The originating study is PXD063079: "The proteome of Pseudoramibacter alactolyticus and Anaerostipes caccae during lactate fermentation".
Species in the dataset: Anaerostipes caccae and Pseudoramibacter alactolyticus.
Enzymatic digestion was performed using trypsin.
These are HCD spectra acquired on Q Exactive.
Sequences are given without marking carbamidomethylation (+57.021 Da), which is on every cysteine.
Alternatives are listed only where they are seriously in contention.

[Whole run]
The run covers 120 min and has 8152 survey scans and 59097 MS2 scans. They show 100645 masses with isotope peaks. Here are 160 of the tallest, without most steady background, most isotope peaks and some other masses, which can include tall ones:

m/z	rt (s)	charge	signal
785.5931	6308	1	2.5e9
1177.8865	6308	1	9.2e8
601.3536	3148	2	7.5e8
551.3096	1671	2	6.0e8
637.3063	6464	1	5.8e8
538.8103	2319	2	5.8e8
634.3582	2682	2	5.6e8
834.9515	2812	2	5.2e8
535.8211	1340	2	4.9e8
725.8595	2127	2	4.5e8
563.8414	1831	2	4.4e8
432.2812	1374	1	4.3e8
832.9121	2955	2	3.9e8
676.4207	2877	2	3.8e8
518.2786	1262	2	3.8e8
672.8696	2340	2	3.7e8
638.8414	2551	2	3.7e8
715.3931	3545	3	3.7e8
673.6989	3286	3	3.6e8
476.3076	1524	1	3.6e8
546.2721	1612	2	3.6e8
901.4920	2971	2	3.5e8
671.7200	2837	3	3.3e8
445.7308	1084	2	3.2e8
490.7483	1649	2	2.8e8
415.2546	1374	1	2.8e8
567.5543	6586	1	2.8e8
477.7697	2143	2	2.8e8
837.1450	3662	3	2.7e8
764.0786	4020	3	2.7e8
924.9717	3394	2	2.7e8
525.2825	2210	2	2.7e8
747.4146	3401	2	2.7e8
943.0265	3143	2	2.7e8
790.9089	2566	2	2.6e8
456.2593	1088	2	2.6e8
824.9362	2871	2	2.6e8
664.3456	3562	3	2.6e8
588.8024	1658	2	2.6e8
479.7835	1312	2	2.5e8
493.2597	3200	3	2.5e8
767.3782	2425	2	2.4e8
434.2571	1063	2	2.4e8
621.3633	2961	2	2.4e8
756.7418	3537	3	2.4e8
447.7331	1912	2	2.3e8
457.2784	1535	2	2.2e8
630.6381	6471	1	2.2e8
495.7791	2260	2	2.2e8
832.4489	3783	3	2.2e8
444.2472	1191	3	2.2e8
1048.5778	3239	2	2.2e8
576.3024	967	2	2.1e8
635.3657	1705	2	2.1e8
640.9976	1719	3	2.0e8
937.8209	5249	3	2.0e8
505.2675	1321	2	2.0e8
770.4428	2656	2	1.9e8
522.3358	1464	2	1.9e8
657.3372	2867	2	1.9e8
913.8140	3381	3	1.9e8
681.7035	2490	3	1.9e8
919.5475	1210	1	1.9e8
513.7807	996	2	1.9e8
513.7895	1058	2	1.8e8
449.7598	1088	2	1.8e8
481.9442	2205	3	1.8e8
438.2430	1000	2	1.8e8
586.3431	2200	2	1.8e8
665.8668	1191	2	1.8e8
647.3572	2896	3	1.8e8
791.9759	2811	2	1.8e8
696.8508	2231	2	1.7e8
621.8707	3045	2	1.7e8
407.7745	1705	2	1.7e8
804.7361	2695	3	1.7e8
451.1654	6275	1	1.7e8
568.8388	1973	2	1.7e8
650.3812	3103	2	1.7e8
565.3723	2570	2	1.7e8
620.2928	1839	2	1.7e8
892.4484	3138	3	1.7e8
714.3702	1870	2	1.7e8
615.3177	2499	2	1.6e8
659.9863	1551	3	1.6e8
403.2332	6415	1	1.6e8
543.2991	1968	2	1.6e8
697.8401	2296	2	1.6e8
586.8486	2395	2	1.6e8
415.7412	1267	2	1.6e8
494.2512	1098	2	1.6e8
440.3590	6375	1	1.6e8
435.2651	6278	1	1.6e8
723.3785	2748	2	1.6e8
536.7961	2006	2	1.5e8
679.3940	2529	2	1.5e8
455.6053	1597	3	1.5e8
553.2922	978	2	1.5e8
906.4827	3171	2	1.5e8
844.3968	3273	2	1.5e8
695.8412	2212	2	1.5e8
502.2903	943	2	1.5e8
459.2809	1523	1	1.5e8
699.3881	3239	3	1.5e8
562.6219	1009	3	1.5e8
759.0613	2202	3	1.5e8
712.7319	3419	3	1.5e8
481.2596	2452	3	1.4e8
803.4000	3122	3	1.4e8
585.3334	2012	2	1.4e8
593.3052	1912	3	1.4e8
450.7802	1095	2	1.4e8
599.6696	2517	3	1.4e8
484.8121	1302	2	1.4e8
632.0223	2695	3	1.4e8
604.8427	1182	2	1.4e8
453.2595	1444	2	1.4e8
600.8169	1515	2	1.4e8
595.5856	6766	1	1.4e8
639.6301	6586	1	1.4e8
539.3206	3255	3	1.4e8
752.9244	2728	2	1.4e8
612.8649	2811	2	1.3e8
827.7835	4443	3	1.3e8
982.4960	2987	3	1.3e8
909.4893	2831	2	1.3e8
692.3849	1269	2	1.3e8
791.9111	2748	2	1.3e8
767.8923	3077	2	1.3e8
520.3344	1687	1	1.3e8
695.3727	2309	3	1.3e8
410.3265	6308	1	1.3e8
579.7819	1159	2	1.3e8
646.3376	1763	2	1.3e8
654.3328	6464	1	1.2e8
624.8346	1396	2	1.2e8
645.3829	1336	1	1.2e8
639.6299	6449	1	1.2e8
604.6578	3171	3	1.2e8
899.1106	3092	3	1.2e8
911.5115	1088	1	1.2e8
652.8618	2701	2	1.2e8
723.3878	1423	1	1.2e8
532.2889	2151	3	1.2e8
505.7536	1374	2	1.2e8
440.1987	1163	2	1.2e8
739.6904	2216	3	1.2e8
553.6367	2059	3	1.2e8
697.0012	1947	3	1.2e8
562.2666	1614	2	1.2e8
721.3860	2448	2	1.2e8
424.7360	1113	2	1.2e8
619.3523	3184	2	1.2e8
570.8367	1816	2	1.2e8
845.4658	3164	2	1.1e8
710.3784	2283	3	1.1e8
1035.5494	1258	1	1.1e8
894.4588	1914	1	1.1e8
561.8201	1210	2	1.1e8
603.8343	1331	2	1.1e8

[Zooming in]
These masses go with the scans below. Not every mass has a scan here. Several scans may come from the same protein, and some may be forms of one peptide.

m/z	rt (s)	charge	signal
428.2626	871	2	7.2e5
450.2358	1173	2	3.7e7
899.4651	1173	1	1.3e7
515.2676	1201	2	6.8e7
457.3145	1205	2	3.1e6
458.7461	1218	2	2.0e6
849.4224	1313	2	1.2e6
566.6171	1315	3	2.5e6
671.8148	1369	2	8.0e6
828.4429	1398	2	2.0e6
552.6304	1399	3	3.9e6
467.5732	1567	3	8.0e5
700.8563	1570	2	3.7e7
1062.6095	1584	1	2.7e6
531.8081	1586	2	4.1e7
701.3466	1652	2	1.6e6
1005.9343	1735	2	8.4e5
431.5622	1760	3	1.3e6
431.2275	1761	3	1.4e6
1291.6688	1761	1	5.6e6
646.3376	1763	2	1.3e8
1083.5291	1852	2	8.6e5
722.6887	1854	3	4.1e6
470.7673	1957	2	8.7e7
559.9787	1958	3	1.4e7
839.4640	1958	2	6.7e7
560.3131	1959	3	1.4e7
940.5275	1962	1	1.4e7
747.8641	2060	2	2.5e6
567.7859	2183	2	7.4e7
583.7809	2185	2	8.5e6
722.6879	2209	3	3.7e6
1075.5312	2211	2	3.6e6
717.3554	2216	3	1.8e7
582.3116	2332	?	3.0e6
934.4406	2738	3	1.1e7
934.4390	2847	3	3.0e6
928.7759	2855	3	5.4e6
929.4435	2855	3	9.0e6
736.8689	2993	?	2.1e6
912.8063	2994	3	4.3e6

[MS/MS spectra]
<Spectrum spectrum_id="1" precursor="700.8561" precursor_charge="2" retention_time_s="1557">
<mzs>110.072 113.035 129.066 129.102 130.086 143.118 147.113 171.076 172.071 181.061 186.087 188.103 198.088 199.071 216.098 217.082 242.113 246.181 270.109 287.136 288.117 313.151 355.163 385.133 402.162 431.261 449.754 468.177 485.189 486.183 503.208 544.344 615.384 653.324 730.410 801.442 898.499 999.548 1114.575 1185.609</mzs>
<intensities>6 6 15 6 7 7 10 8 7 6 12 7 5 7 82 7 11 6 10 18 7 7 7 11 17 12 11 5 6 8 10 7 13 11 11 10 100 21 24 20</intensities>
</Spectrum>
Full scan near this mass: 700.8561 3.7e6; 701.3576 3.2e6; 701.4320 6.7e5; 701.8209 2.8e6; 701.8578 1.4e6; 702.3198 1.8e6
Candidate sequences:
1) TNADTPADALNAVK | 99%
Assigned peaks: 129.102: y1-H2O, 130.086: y1-NH3, 147.113: y1, 186.087: int NA, 188.103: a2, 198.088: b2-H2O, 199.071: b2-NH3, 216.098: b2, 217.082: int DT, 246.181: y2, 270.109: b3-NH3, 287.136: b3, 288.117: int ADT, 355.163: int PADA, 385.133: b4-NH3, 402.162: b4, 431.261: y4, 449.754: y9(2+), 486.183: b5-NH3, 503.208: b5, 544.344: y5, 615.384: y6, 730.410: y7, 801.442: y8, 898.499: y9, 999.548: y10, 1114.575: y11, 1185.609: y12

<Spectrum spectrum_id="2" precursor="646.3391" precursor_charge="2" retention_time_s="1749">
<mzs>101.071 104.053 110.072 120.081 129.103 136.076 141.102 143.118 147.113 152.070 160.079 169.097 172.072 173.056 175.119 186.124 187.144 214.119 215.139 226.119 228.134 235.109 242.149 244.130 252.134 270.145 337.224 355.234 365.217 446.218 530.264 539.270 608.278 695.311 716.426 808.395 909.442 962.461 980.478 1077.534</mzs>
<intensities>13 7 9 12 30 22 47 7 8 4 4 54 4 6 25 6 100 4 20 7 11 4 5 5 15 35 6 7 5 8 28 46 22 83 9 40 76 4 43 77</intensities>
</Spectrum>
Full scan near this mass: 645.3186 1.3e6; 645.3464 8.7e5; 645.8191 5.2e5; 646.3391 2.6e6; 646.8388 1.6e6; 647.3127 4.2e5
Candidate sequences:
1) TIPATISGNFDR | 99%
Assigned peaks: 120.081: imm(F), 141.102: int PA-CO, 169.097: int PA, 172.072: int GN, 175.119: y1, 187.144: a2, 215.139: b2, 252.134: int PAT-H2O, 270.145: int PAT, 365.217: b4-H2O, 446.218: y8-H2O(2+), 530.264: y10-H2O(2+), 539.270: y10(2+), 608.278: y5, 695.311: y6, 808.395: y7, 909.442: y8, 962.461: y9-H2O, 980.478: y9, 1077.534: y10

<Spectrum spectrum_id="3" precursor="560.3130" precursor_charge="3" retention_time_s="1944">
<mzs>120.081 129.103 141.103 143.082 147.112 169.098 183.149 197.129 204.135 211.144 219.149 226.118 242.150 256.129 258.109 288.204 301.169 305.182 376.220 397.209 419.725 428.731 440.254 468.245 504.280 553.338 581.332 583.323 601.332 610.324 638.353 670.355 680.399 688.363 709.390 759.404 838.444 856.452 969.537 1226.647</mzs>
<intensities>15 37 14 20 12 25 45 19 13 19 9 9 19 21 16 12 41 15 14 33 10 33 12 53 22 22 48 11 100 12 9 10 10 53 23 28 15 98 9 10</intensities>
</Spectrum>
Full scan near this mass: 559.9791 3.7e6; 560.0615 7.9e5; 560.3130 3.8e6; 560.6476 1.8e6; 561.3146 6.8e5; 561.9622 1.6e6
Candidate sequences:
1) AAVPIGEALPASPGAATGK with an M+1 precursor | 99%
Assigned peaks: 129.103: y1-H2O, 141.103: int PA-CO, 143.082: b2, 147.112: y1, 169.098: int PA, 183.149: int PI-CO, 197.129: int VP, 204.135: y2, 211.144: int PI, 226.118: int PGA, 242.150: b3, 256.129: int PAS, 258.109: int GEA, 301.169: y7(2+), 305.182: y3, 376.220: y4, 397.209: int PIGE, 419.725: y10-H2O(2+), 428.731: y10(2+), 468.245: int PIGEA, 504.280: y6, 581.332: int PIGEAL, 583.323: y7-H2O, 601.332: y7, 638.353: b7, 688.363: y8, 709.390: b8, 759.404: y9, 838.444: y10-H2O, 856.452: y10, 969.537: y11, 1226.647: y14

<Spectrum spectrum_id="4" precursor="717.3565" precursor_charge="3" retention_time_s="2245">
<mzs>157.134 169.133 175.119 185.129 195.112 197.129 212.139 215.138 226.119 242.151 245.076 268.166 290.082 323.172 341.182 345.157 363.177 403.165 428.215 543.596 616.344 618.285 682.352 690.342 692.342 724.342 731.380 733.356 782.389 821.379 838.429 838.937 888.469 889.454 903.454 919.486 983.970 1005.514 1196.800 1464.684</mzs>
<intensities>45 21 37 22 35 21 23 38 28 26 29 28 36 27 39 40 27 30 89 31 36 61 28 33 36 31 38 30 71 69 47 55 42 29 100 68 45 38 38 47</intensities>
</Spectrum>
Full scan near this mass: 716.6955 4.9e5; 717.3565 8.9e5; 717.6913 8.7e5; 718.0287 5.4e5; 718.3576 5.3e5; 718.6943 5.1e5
Candidate sequences:
1) IACELVDEGMITKEEAVSR | 90%
Assigned peaks: 157.134: a2, 175.119: y1, 185.129: b2, 345.157: b3, 403.165: int CEL, 690.342: y6, 724.342: y13-NH3(2+), 782.389: y14(2+), 838.937: y15(2+), 903.454: y16(2+), 919.486: y8

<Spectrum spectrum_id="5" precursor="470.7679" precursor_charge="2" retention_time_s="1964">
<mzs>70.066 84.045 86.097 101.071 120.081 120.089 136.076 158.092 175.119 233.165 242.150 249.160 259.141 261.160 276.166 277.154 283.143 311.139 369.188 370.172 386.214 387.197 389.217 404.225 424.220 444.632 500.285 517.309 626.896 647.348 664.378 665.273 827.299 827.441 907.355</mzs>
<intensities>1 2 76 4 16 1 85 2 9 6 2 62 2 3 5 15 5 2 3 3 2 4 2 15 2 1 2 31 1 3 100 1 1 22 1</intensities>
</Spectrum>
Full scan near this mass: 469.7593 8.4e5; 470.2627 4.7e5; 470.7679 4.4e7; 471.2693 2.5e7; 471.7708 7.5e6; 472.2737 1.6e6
Candidate sequences:
1) LYFLQTR | 99%
Assigned peaks: 84.045: imm(Q-NH3), 86.097: imm(L/I), 101.071: imm(Q), 120.081: imm(F), 136.076: imm(Y), 158.092: y1-NH3, 175.119: y1, 233.165: int FL-CO, 242.150: int LQ, 249.160: a2, 259.141: b2-H2O, 261.160: int FL, 276.166: y2, 277.154: b2, 283.143: int YF-CO, 311.139: int YF, 386.214: y3-H2O, 387.197: y3-NH3, 389.217: int FLQ, 404.225: y3, 424.220: b3, 500.285: y4-NH3, 517.309: y4, 664.378: y5, 827.441: y6

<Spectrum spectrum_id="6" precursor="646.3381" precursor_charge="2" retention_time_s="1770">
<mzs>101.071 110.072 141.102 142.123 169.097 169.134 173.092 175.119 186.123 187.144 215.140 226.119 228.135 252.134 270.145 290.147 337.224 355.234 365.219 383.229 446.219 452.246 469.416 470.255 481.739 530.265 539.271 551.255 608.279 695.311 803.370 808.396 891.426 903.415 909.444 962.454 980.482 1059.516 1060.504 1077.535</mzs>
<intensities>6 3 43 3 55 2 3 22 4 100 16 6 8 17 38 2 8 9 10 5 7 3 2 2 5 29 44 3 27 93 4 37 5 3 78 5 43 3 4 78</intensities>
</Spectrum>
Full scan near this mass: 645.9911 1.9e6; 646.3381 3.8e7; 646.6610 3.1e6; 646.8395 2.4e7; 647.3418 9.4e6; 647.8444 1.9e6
Same precursor as scan 2 and at about the same time. Recurring here: scan 2's y1, y5, y6, y7, y8, y9, y10 and y10(2+).
Candidate sequences:
1) TIPATISGNFDR | 99%
Assigned peaks: 141.102: int PA-CO, 169.097: int PA, 173.092: int AT, 175.119: y1, 187.144: a2, 215.140: b2, 252.134: int PAT-H2O, 270.145: int PAT, 290.147: y2, 355.234: a4, 365.219: b4-H2O, 383.229: b4, 446.219: y8-H2O(2+), 481.739: y9-H2O(2+), 530.265: y10-H2O(2+), 539.271: y10(2+), 551.255: y4, 608.279: y5, 695.311: y6, 808.396: y7, 891.426: y8-H2O, 909.444: y8, 980.482: y9, 1059.516: y10-H2O, 1060.504: y10-NH3, 1077.535: y10

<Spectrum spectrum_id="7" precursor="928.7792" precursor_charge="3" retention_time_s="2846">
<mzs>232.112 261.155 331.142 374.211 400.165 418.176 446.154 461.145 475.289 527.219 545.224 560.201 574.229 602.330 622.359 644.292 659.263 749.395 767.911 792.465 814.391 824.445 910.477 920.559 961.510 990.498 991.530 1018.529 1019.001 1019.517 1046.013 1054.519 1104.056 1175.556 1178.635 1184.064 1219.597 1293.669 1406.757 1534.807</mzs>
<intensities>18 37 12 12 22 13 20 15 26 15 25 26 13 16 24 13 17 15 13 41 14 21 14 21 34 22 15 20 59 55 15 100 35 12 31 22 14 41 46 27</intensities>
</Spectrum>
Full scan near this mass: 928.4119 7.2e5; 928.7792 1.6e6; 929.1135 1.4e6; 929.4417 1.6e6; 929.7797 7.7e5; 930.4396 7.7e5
Candidate sequences:
1) GMGTACVAGCGDIQLDEEKGLFTLGGK | 90%
Assigned peaks: 261.155: y3, 331.142: int ACV, 400.165: b5-H2O, 418.176: b5, 475.289: y5, 560.201: b6-H2O, 622.359: y6, 659.263: b7-H2O, 767.911: y14(2+), 792.465: y8, 824.445: y15(2+), 910.477: y17(2+), 920.559: y9, 990.498: y18(2+), 1019.001: y19(2+), 1046.013: y20-NH3(2+), 1054.519: y20(2+), 1104.056: y21(2+), 1175.556: y22-NH3(2+), 1178.635: y11, 1184.064: y22(2+), 1219.597: y23(2+), 1293.669: y12, 1406.757: y13, 1534.807: y14

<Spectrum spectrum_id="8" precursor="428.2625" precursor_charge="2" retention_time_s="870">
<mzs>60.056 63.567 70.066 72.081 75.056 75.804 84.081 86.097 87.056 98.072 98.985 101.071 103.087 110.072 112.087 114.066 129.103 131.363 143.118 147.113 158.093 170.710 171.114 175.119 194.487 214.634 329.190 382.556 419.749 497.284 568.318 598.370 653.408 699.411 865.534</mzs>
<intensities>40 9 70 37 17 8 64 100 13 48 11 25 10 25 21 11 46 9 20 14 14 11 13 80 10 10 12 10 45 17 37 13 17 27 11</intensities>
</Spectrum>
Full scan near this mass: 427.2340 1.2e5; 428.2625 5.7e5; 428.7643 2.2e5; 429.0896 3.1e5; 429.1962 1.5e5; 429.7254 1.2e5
Candidate sequences:
1) RTAPAALR | 99%
Assigned peaks: 70.066: imm(P), 86.097: imm(L/I), 112.087: imm(R-NH3), 158.093: y1-NH3, 175.119: y1, 329.190: b3, 419.749: precursor-NH3(2+), 497.284: b5, 568.318: b6, 598.370: y6, 699.411: y7

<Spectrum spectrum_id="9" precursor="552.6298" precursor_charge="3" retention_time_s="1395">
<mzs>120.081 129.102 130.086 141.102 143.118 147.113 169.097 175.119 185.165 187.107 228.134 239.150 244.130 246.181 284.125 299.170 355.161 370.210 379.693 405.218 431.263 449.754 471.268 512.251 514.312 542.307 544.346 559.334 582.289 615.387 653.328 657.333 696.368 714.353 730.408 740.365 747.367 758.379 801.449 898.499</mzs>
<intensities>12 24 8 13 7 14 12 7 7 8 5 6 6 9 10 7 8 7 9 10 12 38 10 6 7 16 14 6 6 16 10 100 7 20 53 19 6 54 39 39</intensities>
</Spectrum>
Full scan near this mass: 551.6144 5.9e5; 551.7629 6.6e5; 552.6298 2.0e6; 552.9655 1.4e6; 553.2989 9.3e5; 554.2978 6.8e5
Against scan 1, this peptide measures about 255.17 Da heavier. Shared peaks include scan 1's y2, y4, y5, y6, y7, y8, y9 and y9(2+). Shifted by that mass: scan 1's b2 to 471.268 (b4 here), b3 to 542.307 (b5 here), b4 to 657.333 (b6 here), b5 to 758.379 (b7 here).
Candidate sequences:
1) VRTNADTPADALNAVK | 99%
Assigned peaks: 120.081: b2-NH3(2+), 129.102: y1-H2O, 130.086: y1-NH3, 141.102: int PA-CO, 147.113: y1, 169.097: int PA, 228.134: int LN, 239.150: b2-NH3, 246.181: y2, 284.125: int PAD, 299.170: int ALN, 355.161: int PADA, 370.210: int ALNA, 379.693: b7(2+), 431.263: y4, 449.754: y9(2+), 471.268: b4, 512.251: b10-H2O(2+), 514.312: a5, 542.307: b5, 544.346: y5, 582.289: int PADALN, 615.387: y6, 657.333: b6, 730.408: y7, 740.365: b7-H2O, 758.379: b7, 801.449: y8, 898.499: y9

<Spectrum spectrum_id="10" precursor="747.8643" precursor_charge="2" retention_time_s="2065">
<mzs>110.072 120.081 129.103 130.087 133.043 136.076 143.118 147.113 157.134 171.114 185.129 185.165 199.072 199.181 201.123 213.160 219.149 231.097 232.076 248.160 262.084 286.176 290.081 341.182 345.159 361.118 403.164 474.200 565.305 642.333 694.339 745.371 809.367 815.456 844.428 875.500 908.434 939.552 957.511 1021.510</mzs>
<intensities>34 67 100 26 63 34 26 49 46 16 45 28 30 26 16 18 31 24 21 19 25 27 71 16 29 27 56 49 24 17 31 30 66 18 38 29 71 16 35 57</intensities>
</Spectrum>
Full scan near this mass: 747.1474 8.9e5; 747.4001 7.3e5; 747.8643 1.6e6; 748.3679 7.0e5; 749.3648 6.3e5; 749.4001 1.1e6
Candidate sequences:
1) IACELVDEGM(+15.99)ITK | 99%
Assigned peaks: 129.103: y1-H2O, 130.087: y1-NH3, 133.043: imm(C(cam)), 147.113: y1, 157.134: a2, 185.129: b2, 248.160: y2, 345.159: b3, 361.118: int ACE, 403.164: int CEL, 474.200: b4, 565.305: y5, 694.339: y6, 745.371: y7-CH4SO, 809.367: y7, 908.434: y8, 1021.510: y9

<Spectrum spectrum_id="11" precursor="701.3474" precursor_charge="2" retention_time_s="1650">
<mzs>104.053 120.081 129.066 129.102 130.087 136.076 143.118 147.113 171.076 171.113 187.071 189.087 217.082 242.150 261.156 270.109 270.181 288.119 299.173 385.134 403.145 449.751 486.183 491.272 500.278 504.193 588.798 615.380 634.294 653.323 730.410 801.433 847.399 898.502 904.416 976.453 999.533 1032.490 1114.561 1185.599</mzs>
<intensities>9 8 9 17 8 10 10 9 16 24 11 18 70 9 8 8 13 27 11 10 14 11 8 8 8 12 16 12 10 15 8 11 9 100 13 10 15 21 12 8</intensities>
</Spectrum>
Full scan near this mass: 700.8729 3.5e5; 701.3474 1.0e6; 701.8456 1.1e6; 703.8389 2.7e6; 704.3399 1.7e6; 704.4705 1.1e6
Compared with scan 1, this peptide measures about 0.98 Da heavier. Shared peaks include scan 1's y6, y7, y8, y9, y9(2+), y10, y11 and y12. Moved by the same mass: that scan's b2 to 217.082, b3 to 288.119, b4 to 403.145, b5 to 504.193.
Candidate sequences:
1) TN(+0.98)ADTPADALNAVK | 95%
Assigned peaks: 129.102: y1-H2O, 130.087: y1-NH3, 143.118: int AV-CO, 147.113: y1, 171.113: int AV, 187.071: int N(+0.98)A, 189.087: a2, 217.082: b2, 270.109: b3-H2O, 288.119: b3, 299.173: int ALN, 385.134: b4-H2O, 403.145: b4, 449.751: y9(2+), 486.183: b5-H2O, 491.272: y10-H2O(2+), 500.278: y10(2+), 504.193: b5, 615.380: y6, 730.410: y7, 801.433: y8, 898.502: y9, 999.533: y10, 1114.561: y11, 1185.599: y12

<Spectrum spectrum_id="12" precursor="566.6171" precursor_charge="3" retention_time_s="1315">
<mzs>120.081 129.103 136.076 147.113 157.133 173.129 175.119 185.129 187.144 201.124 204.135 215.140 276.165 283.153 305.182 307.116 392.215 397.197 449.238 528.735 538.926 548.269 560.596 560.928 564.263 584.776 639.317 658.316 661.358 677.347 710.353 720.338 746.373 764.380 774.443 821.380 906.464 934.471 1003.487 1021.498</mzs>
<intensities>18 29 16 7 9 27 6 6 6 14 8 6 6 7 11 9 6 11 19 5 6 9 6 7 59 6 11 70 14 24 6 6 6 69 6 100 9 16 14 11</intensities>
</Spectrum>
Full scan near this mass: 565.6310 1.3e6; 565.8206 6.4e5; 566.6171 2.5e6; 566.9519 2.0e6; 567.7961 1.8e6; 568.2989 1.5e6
Candidate sequences:
1) TVREGDYISIDGSTGK | 99%
Assigned peaks: 129.103: y1-H2O, 136.076: imm(Y), 147.113: y1, 173.129: a2, 201.124: b2, 204.135: y2, 305.182: y3, 392.215: y4, 449.238: y5, 564.263: y6, 658.316: b6, 677.347: y7, 746.373: y8-H2O, 764.380: y8, 821.380: b7, 906.464: a8, 934.471: b8, 1003.487: b9-H2O, 1021.498: b9

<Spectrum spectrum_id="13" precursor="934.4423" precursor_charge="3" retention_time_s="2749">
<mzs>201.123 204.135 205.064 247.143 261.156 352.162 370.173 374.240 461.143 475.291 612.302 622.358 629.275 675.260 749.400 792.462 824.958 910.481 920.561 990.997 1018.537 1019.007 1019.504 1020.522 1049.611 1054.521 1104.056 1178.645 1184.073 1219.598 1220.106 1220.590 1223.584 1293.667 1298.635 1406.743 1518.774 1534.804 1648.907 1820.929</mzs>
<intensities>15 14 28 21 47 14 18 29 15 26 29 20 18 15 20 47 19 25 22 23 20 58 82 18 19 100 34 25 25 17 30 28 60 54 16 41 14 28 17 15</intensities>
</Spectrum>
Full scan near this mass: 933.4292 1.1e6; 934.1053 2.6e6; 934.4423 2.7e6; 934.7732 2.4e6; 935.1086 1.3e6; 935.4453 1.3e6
Candidate sequences:
1) GM(+15.99)GTACVAGCGDIQLDEEKGLFTLGGK with an M+1 precursor | 99%
Assigned peaks: 204.135: y2, 205.064: b2, 261.156: y3, 370.173: b5-CH4SO, 374.240: y4, 475.291: y5, 622.358: y6, 629.275: b7-CH4SO, 675.260: b7-H2O, 792.462: y8, 910.481: y17(2+), 920.561: y9, 1019.007: y19(2+), 1019.504: y19(2+) 13C, 1049.611: y10, 1054.521: y20(2+), 1104.056: y21(2+), 1178.645: y11, 1184.073: y22(2+), 1219.598: y23(2+), 1220.106: y23(2+) 13C, 1293.667: y12, 1298.635: y25(2+), 1406.743: y13, 1534.804: y14

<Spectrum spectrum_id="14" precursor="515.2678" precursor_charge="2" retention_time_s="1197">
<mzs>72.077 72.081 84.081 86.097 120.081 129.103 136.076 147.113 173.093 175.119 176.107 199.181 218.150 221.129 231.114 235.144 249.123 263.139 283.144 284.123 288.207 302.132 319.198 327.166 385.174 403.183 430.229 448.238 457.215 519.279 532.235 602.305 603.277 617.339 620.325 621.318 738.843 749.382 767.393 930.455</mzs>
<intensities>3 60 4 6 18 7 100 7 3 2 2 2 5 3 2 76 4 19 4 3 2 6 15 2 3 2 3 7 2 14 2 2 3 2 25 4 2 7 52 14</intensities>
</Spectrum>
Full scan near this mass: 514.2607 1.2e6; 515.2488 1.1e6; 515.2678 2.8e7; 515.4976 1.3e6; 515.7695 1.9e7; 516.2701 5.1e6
Candidate sequences:
1) VYFTAETAK | 99%
Assigned peaks: 72.081: imm(V), 84.081: imm(K-NH3), 120.081: imm(F), 129.103: y1-H2O, 136.076: imm(Y), 147.113: y1, 173.093: int TA, 218.150: y2, 221.129: int FT-CO, 231.114: int FT-H2O, 235.144: a2, 249.123: int FT, 263.139: b2, 319.198: y3, 403.183: int TAET, 430.229: y4-H2O, 448.238: y4, 457.215: y8-NH3(2+), 519.279: y5, 620.325: y6, 749.382: y7-H2O, 767.393: y7, 930.455: y8

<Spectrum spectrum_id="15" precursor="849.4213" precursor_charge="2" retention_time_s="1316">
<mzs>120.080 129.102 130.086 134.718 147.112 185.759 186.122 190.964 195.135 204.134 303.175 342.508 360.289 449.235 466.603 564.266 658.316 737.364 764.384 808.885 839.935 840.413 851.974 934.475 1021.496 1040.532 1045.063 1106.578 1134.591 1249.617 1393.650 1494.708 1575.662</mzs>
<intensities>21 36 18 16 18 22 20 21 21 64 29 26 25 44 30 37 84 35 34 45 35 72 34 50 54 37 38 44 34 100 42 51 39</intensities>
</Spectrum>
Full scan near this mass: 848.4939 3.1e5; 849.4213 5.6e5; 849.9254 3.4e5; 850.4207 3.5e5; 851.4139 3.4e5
Same neutral mass as scan 12, in a different charge state and at about the same time. Shared peaks include that scan's b6, b8, b9, y1, y2, y5, y6 and y8.
Candidate sequences:
1) TVREGDYISIDGSTGK | 99%
Assigned peaks: 129.102: y1-H2O, 130.086: y1-NH3, 147.112: y1, 186.122: y2-H2O, 204.134: y2, 449.235: y5, 564.266: y6, 658.316: b6, 764.384: y8, 840.413: precursor-H2O(2+), 934.475: b8, 1021.496: b9, 1040.532: y10, 1106.578: a10, 1134.591: b10, 1249.617: b11, 1393.650: b13, 1494.708: b14

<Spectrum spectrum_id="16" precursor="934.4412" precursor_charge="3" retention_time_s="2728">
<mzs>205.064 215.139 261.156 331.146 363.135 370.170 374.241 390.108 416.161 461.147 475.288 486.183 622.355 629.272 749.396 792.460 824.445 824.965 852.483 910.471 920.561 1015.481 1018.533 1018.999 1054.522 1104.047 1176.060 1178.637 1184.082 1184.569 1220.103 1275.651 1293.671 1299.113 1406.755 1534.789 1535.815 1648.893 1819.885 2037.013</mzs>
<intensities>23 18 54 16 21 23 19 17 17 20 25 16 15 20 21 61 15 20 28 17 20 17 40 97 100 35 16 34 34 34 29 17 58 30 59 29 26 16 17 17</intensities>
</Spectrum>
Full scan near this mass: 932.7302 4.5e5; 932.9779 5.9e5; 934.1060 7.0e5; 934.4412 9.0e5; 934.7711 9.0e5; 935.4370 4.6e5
Candidate sequences:
1) GM(+15.99)GTACVAGCGDIQLDEEKGLFTLGGK with an M+1 precursor | 99%
Assigned peaks: 205.064: b2, 215.139: int TL, 261.156: y3, 331.146: int ACV, 363.135: b4, 370.170: b5-CH4SO, 374.241: y4, 390.108: int GCGD, 416.161: b5-H2O, 475.288: y5, 622.355: y6, 629.272: b7-CH4SO, 792.460: y8, 824.445: y15(2+), 910.471: y17(2+), 920.561: y9, 1018.999: y19(2+), 1054.522: y20(2+), 1104.047: y21(2+), 1178.637: y11, 1184.082: y22(2+), 1275.651: y12-H2O, 1293.671: y12, 1299.113: b25(2+), 1406.755: y13, 1534.789: y14, 2037.013: y19

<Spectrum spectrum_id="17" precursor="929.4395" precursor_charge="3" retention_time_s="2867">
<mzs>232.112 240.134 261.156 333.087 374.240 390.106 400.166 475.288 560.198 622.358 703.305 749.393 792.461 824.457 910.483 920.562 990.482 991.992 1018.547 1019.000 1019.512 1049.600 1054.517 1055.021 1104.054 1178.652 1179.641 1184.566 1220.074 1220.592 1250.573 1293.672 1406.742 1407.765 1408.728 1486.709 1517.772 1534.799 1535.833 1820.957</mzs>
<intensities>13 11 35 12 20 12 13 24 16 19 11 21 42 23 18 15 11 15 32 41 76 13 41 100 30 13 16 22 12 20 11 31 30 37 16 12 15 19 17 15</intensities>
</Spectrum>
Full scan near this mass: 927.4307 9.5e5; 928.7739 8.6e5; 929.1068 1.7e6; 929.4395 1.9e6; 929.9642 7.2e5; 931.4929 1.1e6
Candidate sequences:
1) GMGTACVAGCGDIQLDEEKGLFTLGGK with an M+2 precursor | 99%
Assigned peaks: 261.156: y3, 333.087: int CGD, 374.240: y4, 390.106: int GCGD, 400.166: b5-H2O, 475.288: y5, 560.198: b6-H2O, 622.358: y6, 792.461: y8, 824.457: y15(2+), 910.483: y17(2+), 920.562: y9, 990.482: y18(2+), 1019.000: y19(2+), 1049.600: y10, 1054.517: y20(2+), 1055.021: y20(2+) 13C, 1104.054: y21(2+), 1178.652: y11, 1293.672: y12, 1406.742: y13, 1517.772: y14-NH3, 1534.799: y14

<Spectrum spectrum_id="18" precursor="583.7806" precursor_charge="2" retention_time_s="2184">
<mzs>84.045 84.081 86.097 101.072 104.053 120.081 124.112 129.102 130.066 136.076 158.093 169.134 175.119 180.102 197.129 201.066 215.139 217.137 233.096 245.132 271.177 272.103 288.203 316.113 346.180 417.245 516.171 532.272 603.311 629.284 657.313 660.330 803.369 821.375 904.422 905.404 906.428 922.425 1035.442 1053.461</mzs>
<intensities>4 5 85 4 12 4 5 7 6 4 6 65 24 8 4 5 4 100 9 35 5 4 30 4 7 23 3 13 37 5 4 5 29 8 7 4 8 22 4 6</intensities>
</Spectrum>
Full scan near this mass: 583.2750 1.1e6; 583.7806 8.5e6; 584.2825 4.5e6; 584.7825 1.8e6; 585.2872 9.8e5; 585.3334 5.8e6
Candidate sequences:
1) IMTW(+31.99)ADEIR | 90%
Assigned peaks: 84.045: imm(E-H2O), 86.097: imm(L/I), 104.053: imm(M), 158.093: y1-NH3, 175.119: y1, 217.137: a2, 233.096: int MT, 245.132: b2, 271.177: y2-NH3, 288.203: y2, 316.113: int ADE, 346.180: b3, 417.245: y3, 532.272: y4, 603.311: y5, 803.369: y6-H2O, 821.375: y6, 904.422: y7-H2O, 905.404: y7-NH3, 922.425: y7, 1053.461: y8

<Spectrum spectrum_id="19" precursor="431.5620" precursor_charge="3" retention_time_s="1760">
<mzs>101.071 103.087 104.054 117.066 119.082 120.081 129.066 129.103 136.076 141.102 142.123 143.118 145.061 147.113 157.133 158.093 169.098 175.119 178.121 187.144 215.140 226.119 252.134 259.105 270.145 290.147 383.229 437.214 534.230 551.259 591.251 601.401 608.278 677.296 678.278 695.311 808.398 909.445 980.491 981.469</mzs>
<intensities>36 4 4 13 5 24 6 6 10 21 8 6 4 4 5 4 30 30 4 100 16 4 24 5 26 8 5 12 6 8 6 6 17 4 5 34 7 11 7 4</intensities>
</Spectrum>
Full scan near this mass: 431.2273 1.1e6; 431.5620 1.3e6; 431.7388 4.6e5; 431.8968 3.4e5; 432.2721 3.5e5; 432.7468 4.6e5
Candidate sequences:
1) TIPATISGNFDR with an M+1 precursor | 99%
Assigned peaks: 117.066: int SG-CO, 120.081: imm(F), 141.102: int PA-CO, 145.061: int SG, 158.093: y1-NH3, 169.098: int PA, 175.119: y1, 187.144: a2, 215.140: b2, 252.134: int PAT-H2O, 259.105: int SGN, 270.145: int PAT, 290.147: y2, 383.229: b4, 437.214: y3, 534.230: y4-NH3, 551.259: y4, 591.251: y5-NH3, 608.278: y5, 677.296: y6-H2O, 678.278: y6-NH3, 695.311: y6, 808.398: y7, 909.445: y8, 980.491: y9

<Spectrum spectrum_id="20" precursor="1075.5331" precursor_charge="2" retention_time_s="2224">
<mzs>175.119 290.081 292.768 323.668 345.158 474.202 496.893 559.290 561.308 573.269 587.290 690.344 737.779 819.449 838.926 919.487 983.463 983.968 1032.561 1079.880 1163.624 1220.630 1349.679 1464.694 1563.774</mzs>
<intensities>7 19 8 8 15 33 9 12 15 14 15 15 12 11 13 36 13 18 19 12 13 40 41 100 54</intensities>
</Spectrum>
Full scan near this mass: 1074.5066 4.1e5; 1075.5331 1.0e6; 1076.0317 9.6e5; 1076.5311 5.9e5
The same neutral mass as scan 4, in a different charge state and at about the same time. Shared peaks include that scan's b3, y1, y6, y8 and y15(2+).
Candidate sequences:
1) IACELVDEGMITKEEAVSR | 99%
Assigned peaks: 175.119: y1, 290.081: int CE, 345.158: b3, 474.202: b4, 559.290: a5, 561.308: y5, 587.290: b5, 690.344: y6, 838.926: y15(2+), 919.487: y8, 983.463: y17(2+), 983.968: y17(2+) 13C, 1032.561: y9, 1163.624: y10, 1220.630: y11, 1349.679: y12, 1464.694: y13, 1563.774: y14

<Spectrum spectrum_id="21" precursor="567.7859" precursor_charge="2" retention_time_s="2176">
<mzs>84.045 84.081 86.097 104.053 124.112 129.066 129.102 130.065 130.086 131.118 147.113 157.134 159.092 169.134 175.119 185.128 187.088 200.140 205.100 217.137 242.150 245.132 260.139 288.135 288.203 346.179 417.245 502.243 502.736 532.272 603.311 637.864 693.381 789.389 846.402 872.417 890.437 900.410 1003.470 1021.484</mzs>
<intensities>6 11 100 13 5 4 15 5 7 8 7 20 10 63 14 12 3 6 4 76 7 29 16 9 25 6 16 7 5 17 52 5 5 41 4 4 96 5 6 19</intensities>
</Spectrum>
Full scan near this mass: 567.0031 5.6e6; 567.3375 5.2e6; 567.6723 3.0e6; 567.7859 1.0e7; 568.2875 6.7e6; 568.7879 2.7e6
Relative to scan 18, this peptide measures about 31.99 Da lighter. Recurring here: scan 18's b2, b3, y1, y2, y3, y4 and y5. Shifted by that mass: that scan's y6 to 789.389, y7 to 890.437, y8 to 1021.484.
Candidate sequences:
1) IMTWADEIR | 99%
Assigned peaks: 84.045: imm(E-H2O), 86.097: imm(L/I), 104.053: imm(M), 159.092: imm(W), 175.119: y1, 217.137: a2, 245.132: b2, 260.139: int TW-CO, 288.135: int TW, 288.203: y2, 346.179: b3, 417.245: y3, 532.272: y4, 603.311: y5, 789.389: y6, 890.437: y7, 1003.470: y8-H2O, 1021.484: y8

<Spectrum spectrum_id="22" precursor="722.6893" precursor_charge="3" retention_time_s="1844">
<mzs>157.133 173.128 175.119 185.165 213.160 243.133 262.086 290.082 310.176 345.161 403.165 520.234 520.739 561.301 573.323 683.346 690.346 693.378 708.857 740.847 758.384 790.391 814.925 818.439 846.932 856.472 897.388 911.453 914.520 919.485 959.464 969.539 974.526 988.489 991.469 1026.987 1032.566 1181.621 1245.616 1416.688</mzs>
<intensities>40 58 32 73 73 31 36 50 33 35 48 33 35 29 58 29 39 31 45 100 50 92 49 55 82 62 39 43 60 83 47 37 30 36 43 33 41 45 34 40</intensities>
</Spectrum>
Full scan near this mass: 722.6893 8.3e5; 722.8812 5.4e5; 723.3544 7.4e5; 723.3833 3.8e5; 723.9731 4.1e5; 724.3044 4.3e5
Compared with scan 20, the neutral mass is about 15.99 Da heavier. Recurring here: that scan's b3, y1, y5, y6, y8 and y9. Shifted by that mass, divided by the ion's charge: scan 20's y15(2+) to 846.932, y17(2+) to 991.469.
Candidate sequences:
1) IACELVDEGM(+15.99)ITKEEAVSR | 99%
Assigned peaks: 157.133: a2, 175.119: y1, 185.165: int LV-CO, 213.160: int LV, 243.133: int EL, 262.086: int CE-CO, 290.082: int CE, 345.161: b3, 403.165: int CEL, 561.301: y5, 683.346: y12(2+), 690.346: y6, 708.857: y13-CH4SO(2+), 740.847: y13(2+), 790.391: y14(2+), 818.439: y7, 846.932: y15(2+), 911.453: y16(2+), 919.485: y8, 959.464: y17-CH4SO(2+), 991.469: y17(2+), 1026.987: y18(2+), 1032.566: y9

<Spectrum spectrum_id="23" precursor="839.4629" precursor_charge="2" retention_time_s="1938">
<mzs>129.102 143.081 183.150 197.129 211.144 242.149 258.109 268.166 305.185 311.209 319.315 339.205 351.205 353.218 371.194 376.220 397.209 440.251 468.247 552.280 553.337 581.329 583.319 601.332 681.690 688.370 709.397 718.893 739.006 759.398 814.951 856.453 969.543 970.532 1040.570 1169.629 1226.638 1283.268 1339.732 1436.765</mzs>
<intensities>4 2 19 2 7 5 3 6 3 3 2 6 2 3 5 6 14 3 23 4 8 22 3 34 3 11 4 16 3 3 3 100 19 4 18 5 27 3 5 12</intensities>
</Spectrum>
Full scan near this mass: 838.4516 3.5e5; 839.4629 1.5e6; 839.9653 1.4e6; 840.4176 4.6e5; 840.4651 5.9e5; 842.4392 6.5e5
Candidate sequences:
1) AAVPIGEALPASPGAATGK | 99%
Assigned peaks: 129.102: y1-H2O, 143.081: b2, 183.150: int PI-CO, 197.129: int VP, 211.144: int PI, 242.149: b3, 258.109: int GEA, 268.166: int AVP, 305.185: y3, 311.209: a4, 339.205: b4, 353.218: int ALPA, 371.194: y9-H2O(2+), 376.220: y4, 397.209: int PIGE, 468.247: int PIGEA, 581.329: int PIGEAL, 583.319: y7-H2O, 601.332: y7, 688.370: y8, 709.397: b8, 718.893: y16(2+), 759.398: y9, 856.453: y10, 969.543: y11, 1040.570: y12, 1169.629: y13, 1226.638: y14, 1339.732: y15, 1436.765: y16

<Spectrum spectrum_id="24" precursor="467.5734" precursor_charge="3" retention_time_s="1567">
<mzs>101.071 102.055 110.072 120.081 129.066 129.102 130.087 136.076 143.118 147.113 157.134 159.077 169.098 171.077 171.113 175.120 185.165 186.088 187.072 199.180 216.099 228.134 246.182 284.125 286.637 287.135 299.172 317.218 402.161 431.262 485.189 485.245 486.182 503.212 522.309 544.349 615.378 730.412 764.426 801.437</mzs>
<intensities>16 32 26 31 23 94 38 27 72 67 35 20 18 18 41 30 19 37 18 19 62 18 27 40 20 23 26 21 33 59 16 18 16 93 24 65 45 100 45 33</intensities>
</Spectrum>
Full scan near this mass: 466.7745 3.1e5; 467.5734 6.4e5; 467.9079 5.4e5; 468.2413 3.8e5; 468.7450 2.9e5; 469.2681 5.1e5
Same neutral mass as scan 1, in a different charge state and at about the same time. The peaks in common include scan 1's b5, y1, y2, y4, y5, y6, y7 and y8.
Candidate sequences:
1) TNADTPADALNAVK | 99%
Assigned peaks: 129.102: y1-H2O, 130.087: y1-NH3, 143.118: int AV-CO, 147.113: y1, 159.077: int AD-CO, 169.098: int PA, 171.113: int AV, 186.088: int NA, 187.072: int AD, 216.099: b2, 228.134: int LN, 246.182: y2, 284.125: int PAD, 287.135: b3, 299.172: int ALN, 317.218: y3, 402.161: b4, 431.262: y4, 486.182: b5-NH3, 503.212: b5, 544.349: y5, 615.378: y6, 730.412: y7, 801.437: y8

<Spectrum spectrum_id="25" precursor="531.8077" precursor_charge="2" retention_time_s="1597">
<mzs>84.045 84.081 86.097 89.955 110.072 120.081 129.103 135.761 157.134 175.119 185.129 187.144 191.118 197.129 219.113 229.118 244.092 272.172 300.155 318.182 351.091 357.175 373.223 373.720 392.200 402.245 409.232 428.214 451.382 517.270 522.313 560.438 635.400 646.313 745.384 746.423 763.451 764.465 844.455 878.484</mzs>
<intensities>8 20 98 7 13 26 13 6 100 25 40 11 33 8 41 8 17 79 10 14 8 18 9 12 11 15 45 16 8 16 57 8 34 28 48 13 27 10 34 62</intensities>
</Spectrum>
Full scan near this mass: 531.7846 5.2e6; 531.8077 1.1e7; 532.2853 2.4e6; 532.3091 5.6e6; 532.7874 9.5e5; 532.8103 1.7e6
Candidate sequences:
1) ALDQLLHPR | 99%
Assigned peaks: 84.045: imm(Q-NH3), 86.097: imm(L/I), 110.072: imm(H), 157.134: a2, 175.119: y1, 185.129: b2, 229.118: int LD, 244.092: int DQ, 272.172: y2, 300.155: b3, 357.175: int LDQ, 373.720: y6-NH3(2+), 392.200: y3-NH3, 409.232: y3, 428.214: b4, 522.313: y4, 635.400: y5, 763.451: y6, 878.484: y7
Further peaks fit a co-eluting peptide: AFVVEDGGLR, 2+, precursor 531.78. Ions: 219.113: b2, 318.182: b3, 402.245: y4, 517.270: y5, 646.313: y6, 745.384: y7, 844.455: y8

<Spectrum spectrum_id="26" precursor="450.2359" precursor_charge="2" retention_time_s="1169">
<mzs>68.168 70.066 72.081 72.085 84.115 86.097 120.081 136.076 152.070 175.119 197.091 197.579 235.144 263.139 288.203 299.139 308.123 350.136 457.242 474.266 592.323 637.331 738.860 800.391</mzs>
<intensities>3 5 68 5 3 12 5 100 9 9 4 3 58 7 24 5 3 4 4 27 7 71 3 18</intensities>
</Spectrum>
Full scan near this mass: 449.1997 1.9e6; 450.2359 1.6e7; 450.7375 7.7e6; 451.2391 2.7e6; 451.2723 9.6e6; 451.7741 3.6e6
Candidate sequences:
1) VYYGEIR | 99%
Assigned peaks: 72.081: imm(V), 86.097: imm(L/I), 136.076: imm(Y), 175.119: y1, 235.144: a2, 263.139: b2, 288.203: y2, 350.136: int YGE, 457.242: y4-NH3, 474.266: y4, 637.331: y5, 800.391: y6

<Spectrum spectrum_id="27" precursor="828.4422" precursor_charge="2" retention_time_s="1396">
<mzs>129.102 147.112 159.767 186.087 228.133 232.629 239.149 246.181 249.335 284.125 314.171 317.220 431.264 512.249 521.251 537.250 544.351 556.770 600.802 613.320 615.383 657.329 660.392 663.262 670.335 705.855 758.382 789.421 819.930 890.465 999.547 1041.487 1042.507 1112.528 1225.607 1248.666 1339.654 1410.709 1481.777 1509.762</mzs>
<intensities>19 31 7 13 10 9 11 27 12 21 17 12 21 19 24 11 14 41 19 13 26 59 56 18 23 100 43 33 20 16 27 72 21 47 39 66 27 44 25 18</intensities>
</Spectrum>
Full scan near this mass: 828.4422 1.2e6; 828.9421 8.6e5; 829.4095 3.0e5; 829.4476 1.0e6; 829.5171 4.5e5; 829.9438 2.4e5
Same neutral mass as scan 9, in a different charge state and at about the same time. The peaks in common include scan 9's b6, b7, y1, y2, y4, y5 and y6.
Candidate sequences:
1) VRTNADTPADALNAVK | 99%
Assigned peaks: 129.102: y1-H2O, 147.112: y1, 186.087: int NA, 228.133: int LN, 239.149: b2-NH3, 246.181: y2, 284.125: int PAD, 317.220: y3, 431.264: y4, 512.249: b10-H2O(2+), 521.251: b10(2+), 544.351: y5, 556.770: b11(2+), 613.320: b12(2+), 615.383: y6, 657.329: b6, 670.335: b13(2+), 705.855: b14(2+), 758.382: b7, 819.930: precursor-NH3(2+), 999.547: y10, 1041.487: b10, 1112.528: b11, 1225.607: b12, 1339.654: b13, 1410.709: b14, 1481.777: a15, 1509.762: b15

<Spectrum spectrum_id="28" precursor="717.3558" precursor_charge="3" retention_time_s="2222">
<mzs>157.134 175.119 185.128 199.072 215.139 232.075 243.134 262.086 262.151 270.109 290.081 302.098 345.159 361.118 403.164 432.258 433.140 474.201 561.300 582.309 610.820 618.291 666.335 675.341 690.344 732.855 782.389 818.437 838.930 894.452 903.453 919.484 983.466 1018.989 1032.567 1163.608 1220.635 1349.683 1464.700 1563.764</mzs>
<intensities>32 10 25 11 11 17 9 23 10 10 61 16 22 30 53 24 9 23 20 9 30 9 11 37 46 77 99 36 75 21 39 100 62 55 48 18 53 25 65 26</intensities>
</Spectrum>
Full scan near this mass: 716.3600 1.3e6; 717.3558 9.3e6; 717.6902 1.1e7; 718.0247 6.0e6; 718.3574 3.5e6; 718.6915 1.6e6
The same precursor as scan 4 and at about the same time. The peaks in common include scan 4's b2, b3, y1, y6, y8, y14(2+), y15(2+) and y16(2+).
Candidate sequences:
1) IACELVDEGMITKEEAVSR | 99%
Assigned peaks: 157.134: a2, 175.119: y1, 185.128: b2, 215.139: int IT, 232.075: int AC, 243.134: int EL, 262.086: int CE-CO, 262.151: y2, 290.081: int CE, 302.098: int DEG, 345.159: b3, 361.118: int ACE, 403.164: int CEL, 432.258: y4, 433.140: int DEGM, 474.201: b4, 561.300: y5, 582.309: y10(2+), 610.820: y11(2+), 666.335: y12-H2O(2+), 675.341: y12(2+), 690.344: y6, 732.855: y13(2+), 782.389: y14(2+), 818.437: y7, 838.930: y15(2+), 894.452: y16-H2O(2+), 903.453: y16(2+), 919.484: y8, 983.466: y17(2+), 1018.989: y18(2+), 1032.567: y9, 1163.608: y10, 1220.635: y11, 1349.683: y12, 1464.700: y13, 1563.764: y14

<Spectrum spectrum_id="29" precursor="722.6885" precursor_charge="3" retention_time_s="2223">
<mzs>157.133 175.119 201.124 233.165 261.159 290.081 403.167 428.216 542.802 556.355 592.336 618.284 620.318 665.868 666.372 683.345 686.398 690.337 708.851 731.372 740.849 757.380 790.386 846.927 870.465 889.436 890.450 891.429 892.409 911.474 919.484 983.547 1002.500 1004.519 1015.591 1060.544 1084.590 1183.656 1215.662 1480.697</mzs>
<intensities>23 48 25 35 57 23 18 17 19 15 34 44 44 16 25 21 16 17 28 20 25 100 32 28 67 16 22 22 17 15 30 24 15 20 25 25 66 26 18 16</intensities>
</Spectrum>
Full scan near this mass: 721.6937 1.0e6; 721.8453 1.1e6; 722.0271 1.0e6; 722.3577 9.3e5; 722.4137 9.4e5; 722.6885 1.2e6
The same precursor as scan 22, but 6 min later. Shared peaks include scan 22's y1, y6, y8, y13(2+), y14(2+) and y15(2+).
Candidate sequences:
1) IACELVDEGM(+15.99)ITKEEAVSR | 90%
Assigned peaks: 157.133: a2, 175.119: y1, 403.167: int CEL, 690.337: y6, 708.851: y13-CH4SO(2+), 740.849: y13(2+), 790.386: y14(2+), 846.927: y15(2+), 919.484: y8, 1480.697: y13
Further peaks fit a co-eluting peptide: IFVTLLHAMKDR, 2+, precursor 722.41. Ions: 261.159: b2, 620.318: y5, 757.380: y6, 870.465: y7, 983.547: y8, 1084.590: y9, 1183.656: y10

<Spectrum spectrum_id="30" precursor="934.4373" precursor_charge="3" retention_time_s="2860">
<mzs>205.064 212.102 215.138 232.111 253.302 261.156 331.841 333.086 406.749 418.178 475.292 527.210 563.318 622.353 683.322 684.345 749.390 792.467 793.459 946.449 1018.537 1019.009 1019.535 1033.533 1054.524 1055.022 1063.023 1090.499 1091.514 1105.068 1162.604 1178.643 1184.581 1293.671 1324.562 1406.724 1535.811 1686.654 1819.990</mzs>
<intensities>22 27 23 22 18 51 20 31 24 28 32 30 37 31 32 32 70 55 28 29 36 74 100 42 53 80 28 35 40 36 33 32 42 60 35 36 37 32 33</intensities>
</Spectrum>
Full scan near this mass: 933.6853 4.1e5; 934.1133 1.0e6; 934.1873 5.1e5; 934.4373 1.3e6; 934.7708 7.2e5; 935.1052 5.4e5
Candidate sequences:
1) GM(+15.99)GTACVAGCGDIQLDEEKGLFTLGGK with an M+1 precursor | 85%
Assigned peaks: 205.064: b2, 261.156: y3, 333.086: int CGD, 475.292: y5, 622.353: y6, 792.467: y8, 1019.009: y19(2+), 1054.524: y20(2+), 1055.022: y20(2+) 13C, 1178.643: y11, 1293.671: y12

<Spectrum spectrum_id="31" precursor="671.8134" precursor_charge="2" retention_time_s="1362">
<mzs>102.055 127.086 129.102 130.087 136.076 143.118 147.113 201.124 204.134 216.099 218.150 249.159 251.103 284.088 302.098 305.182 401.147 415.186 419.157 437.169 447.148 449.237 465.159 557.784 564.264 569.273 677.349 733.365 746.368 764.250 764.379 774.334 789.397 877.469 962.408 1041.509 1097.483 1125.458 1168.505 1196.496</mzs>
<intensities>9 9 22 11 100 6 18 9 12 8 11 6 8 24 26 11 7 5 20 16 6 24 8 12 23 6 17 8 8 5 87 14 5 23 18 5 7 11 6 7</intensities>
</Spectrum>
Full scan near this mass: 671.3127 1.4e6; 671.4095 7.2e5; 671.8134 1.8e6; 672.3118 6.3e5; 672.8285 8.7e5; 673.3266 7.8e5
Candidate sequences:
1) EGDYISIDGSTGK with an M+1 precursor | 99%
Assigned peaks: 102.055: a1, 129.102: y1-H2O, 130.087: y1-NH3, 136.076: imm(Y), 147.113: y1, 201.124: int IS, 204.134: y2, 284.088: b3-H2O, 302.098: b3, 305.182: y3, 437.169: a4, 447.148: b4-H2O, 449.237: y5, 465.159: b4, 564.264: y6, 569.273: y11-H2O(2+), 677.349: y7, 746.368: y8-H2O, 764.379: y8, 877.469: y9

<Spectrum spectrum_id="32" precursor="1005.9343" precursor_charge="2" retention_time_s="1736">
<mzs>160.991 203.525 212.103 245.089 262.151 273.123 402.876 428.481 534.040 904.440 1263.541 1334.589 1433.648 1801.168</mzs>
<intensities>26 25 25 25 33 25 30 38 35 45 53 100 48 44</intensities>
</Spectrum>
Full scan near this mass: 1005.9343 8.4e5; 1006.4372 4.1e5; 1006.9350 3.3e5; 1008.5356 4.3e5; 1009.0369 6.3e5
Candidate sequences:
1) GMGTACVAGCGDIQLDEEK | 60%
Assigned peaks: 1263.541: y11, 1334.589: y12, 1433.648: y13

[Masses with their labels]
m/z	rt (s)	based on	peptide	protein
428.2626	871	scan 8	RTAPAALR	ppdK
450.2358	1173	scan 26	VYYGEIR	ppdK
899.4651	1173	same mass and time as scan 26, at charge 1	VYYGEIR	ppdK
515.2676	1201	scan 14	VYFTAETAK	ppdK
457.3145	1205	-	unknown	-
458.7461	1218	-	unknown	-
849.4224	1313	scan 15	TVREGDYISIDGSTGK	ppdK
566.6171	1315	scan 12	TVREGDYISIDGSTGK	ppdK
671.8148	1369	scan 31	EGDYISIDGSTGK with an M+1 precursor	ppdK
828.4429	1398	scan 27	VRTNADTPADALNAVK	ppdK
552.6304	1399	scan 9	VRTNADTPADALNAVK	ppdK
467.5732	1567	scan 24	TNADTPADALNAVK	ppdK
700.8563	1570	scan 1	TNADTPADALNAVK	ppdK
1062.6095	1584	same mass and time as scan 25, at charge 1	ALDQLLHPR	ppdK
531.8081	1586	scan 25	ALDQLLHPR	ppdK
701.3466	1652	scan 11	TN(+0.98)ADTPADALNAVK	ppdK
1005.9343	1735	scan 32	GMGTACVAGCGDIQLDEEK (uncertain)	ppdK, if the peptide is right
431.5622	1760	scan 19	TIPATISGNFDR with an M+1 precursor	ppdK
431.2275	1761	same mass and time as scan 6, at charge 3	TIPATISGNFDR	ppdK
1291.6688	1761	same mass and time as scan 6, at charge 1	TIPATISGNFDR	ppdK
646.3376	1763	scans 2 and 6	TIPATISGNFDR	ppdK
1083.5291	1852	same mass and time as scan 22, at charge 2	IACELVDEGM(+15.99)ITKEEAVSR	ppdK
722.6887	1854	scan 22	IACELVDEGM(+15.99)ITKEEAVSR	ppdK
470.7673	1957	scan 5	LYFLQTR	ppdK
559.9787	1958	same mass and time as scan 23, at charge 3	AAVPIGEALPASPGAATGK	ppdK
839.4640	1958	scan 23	AAVPIGEALPASPGAATGK	ppdK
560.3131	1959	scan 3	AAVPIGEALPASPGAATGK with an M+1 precursor	ppdK
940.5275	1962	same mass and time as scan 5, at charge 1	LYFLQTR	ppdK
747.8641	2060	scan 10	IACELVDEGM(+15.99)ITK	ppdK
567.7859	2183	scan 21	IMTWADEIR	ppdK
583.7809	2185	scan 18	IMTW(+31.99)ADEIR	ppdK
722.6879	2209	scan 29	IACELVDEGM(+15.99)ITKEEAVSR	ppdK
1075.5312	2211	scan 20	IACELVDEGMITKEEAVSR	ppdK
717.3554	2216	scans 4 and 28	IACELVDEGMITKEEAVSR	ppdK
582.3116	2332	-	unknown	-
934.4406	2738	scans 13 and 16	GM(+15.99)GTACVAGCGDIQLDEEKGLFTLGGK with an M+1 precursor	ppdK
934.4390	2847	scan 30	GM(+15.99)GTACVAGCGDIQLDEEKGLFTLGGK with an M+1 precursor	ppdK
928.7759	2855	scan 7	GMGTACVAGCGDIQLDEEKGLFTLGGK	ppdK
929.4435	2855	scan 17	GMGTACVAGCGDIQLDEEKGLFTLGGK with an M+2 precursor	ppdK
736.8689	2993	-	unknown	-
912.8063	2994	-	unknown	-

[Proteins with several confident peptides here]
- Scans 1, 2, 3, 4, 5, 6, 7, 8, 9, 10, 11, 12, 13, 14, 15, 16, 17, 18, 19, 20, 21, 22, 23, 24, 25, 26, 27, 28, 29, 30 and 31: 15 peptides of Pyruvate, phosphate dikinase (ppdK, B0MAG9, Anaerostipes caccae). These scans cover residues 331-337, 341-367, 372-380, 388-415, 462-532 and 536-551 of its 874 residues. Scan 32 may belong here too.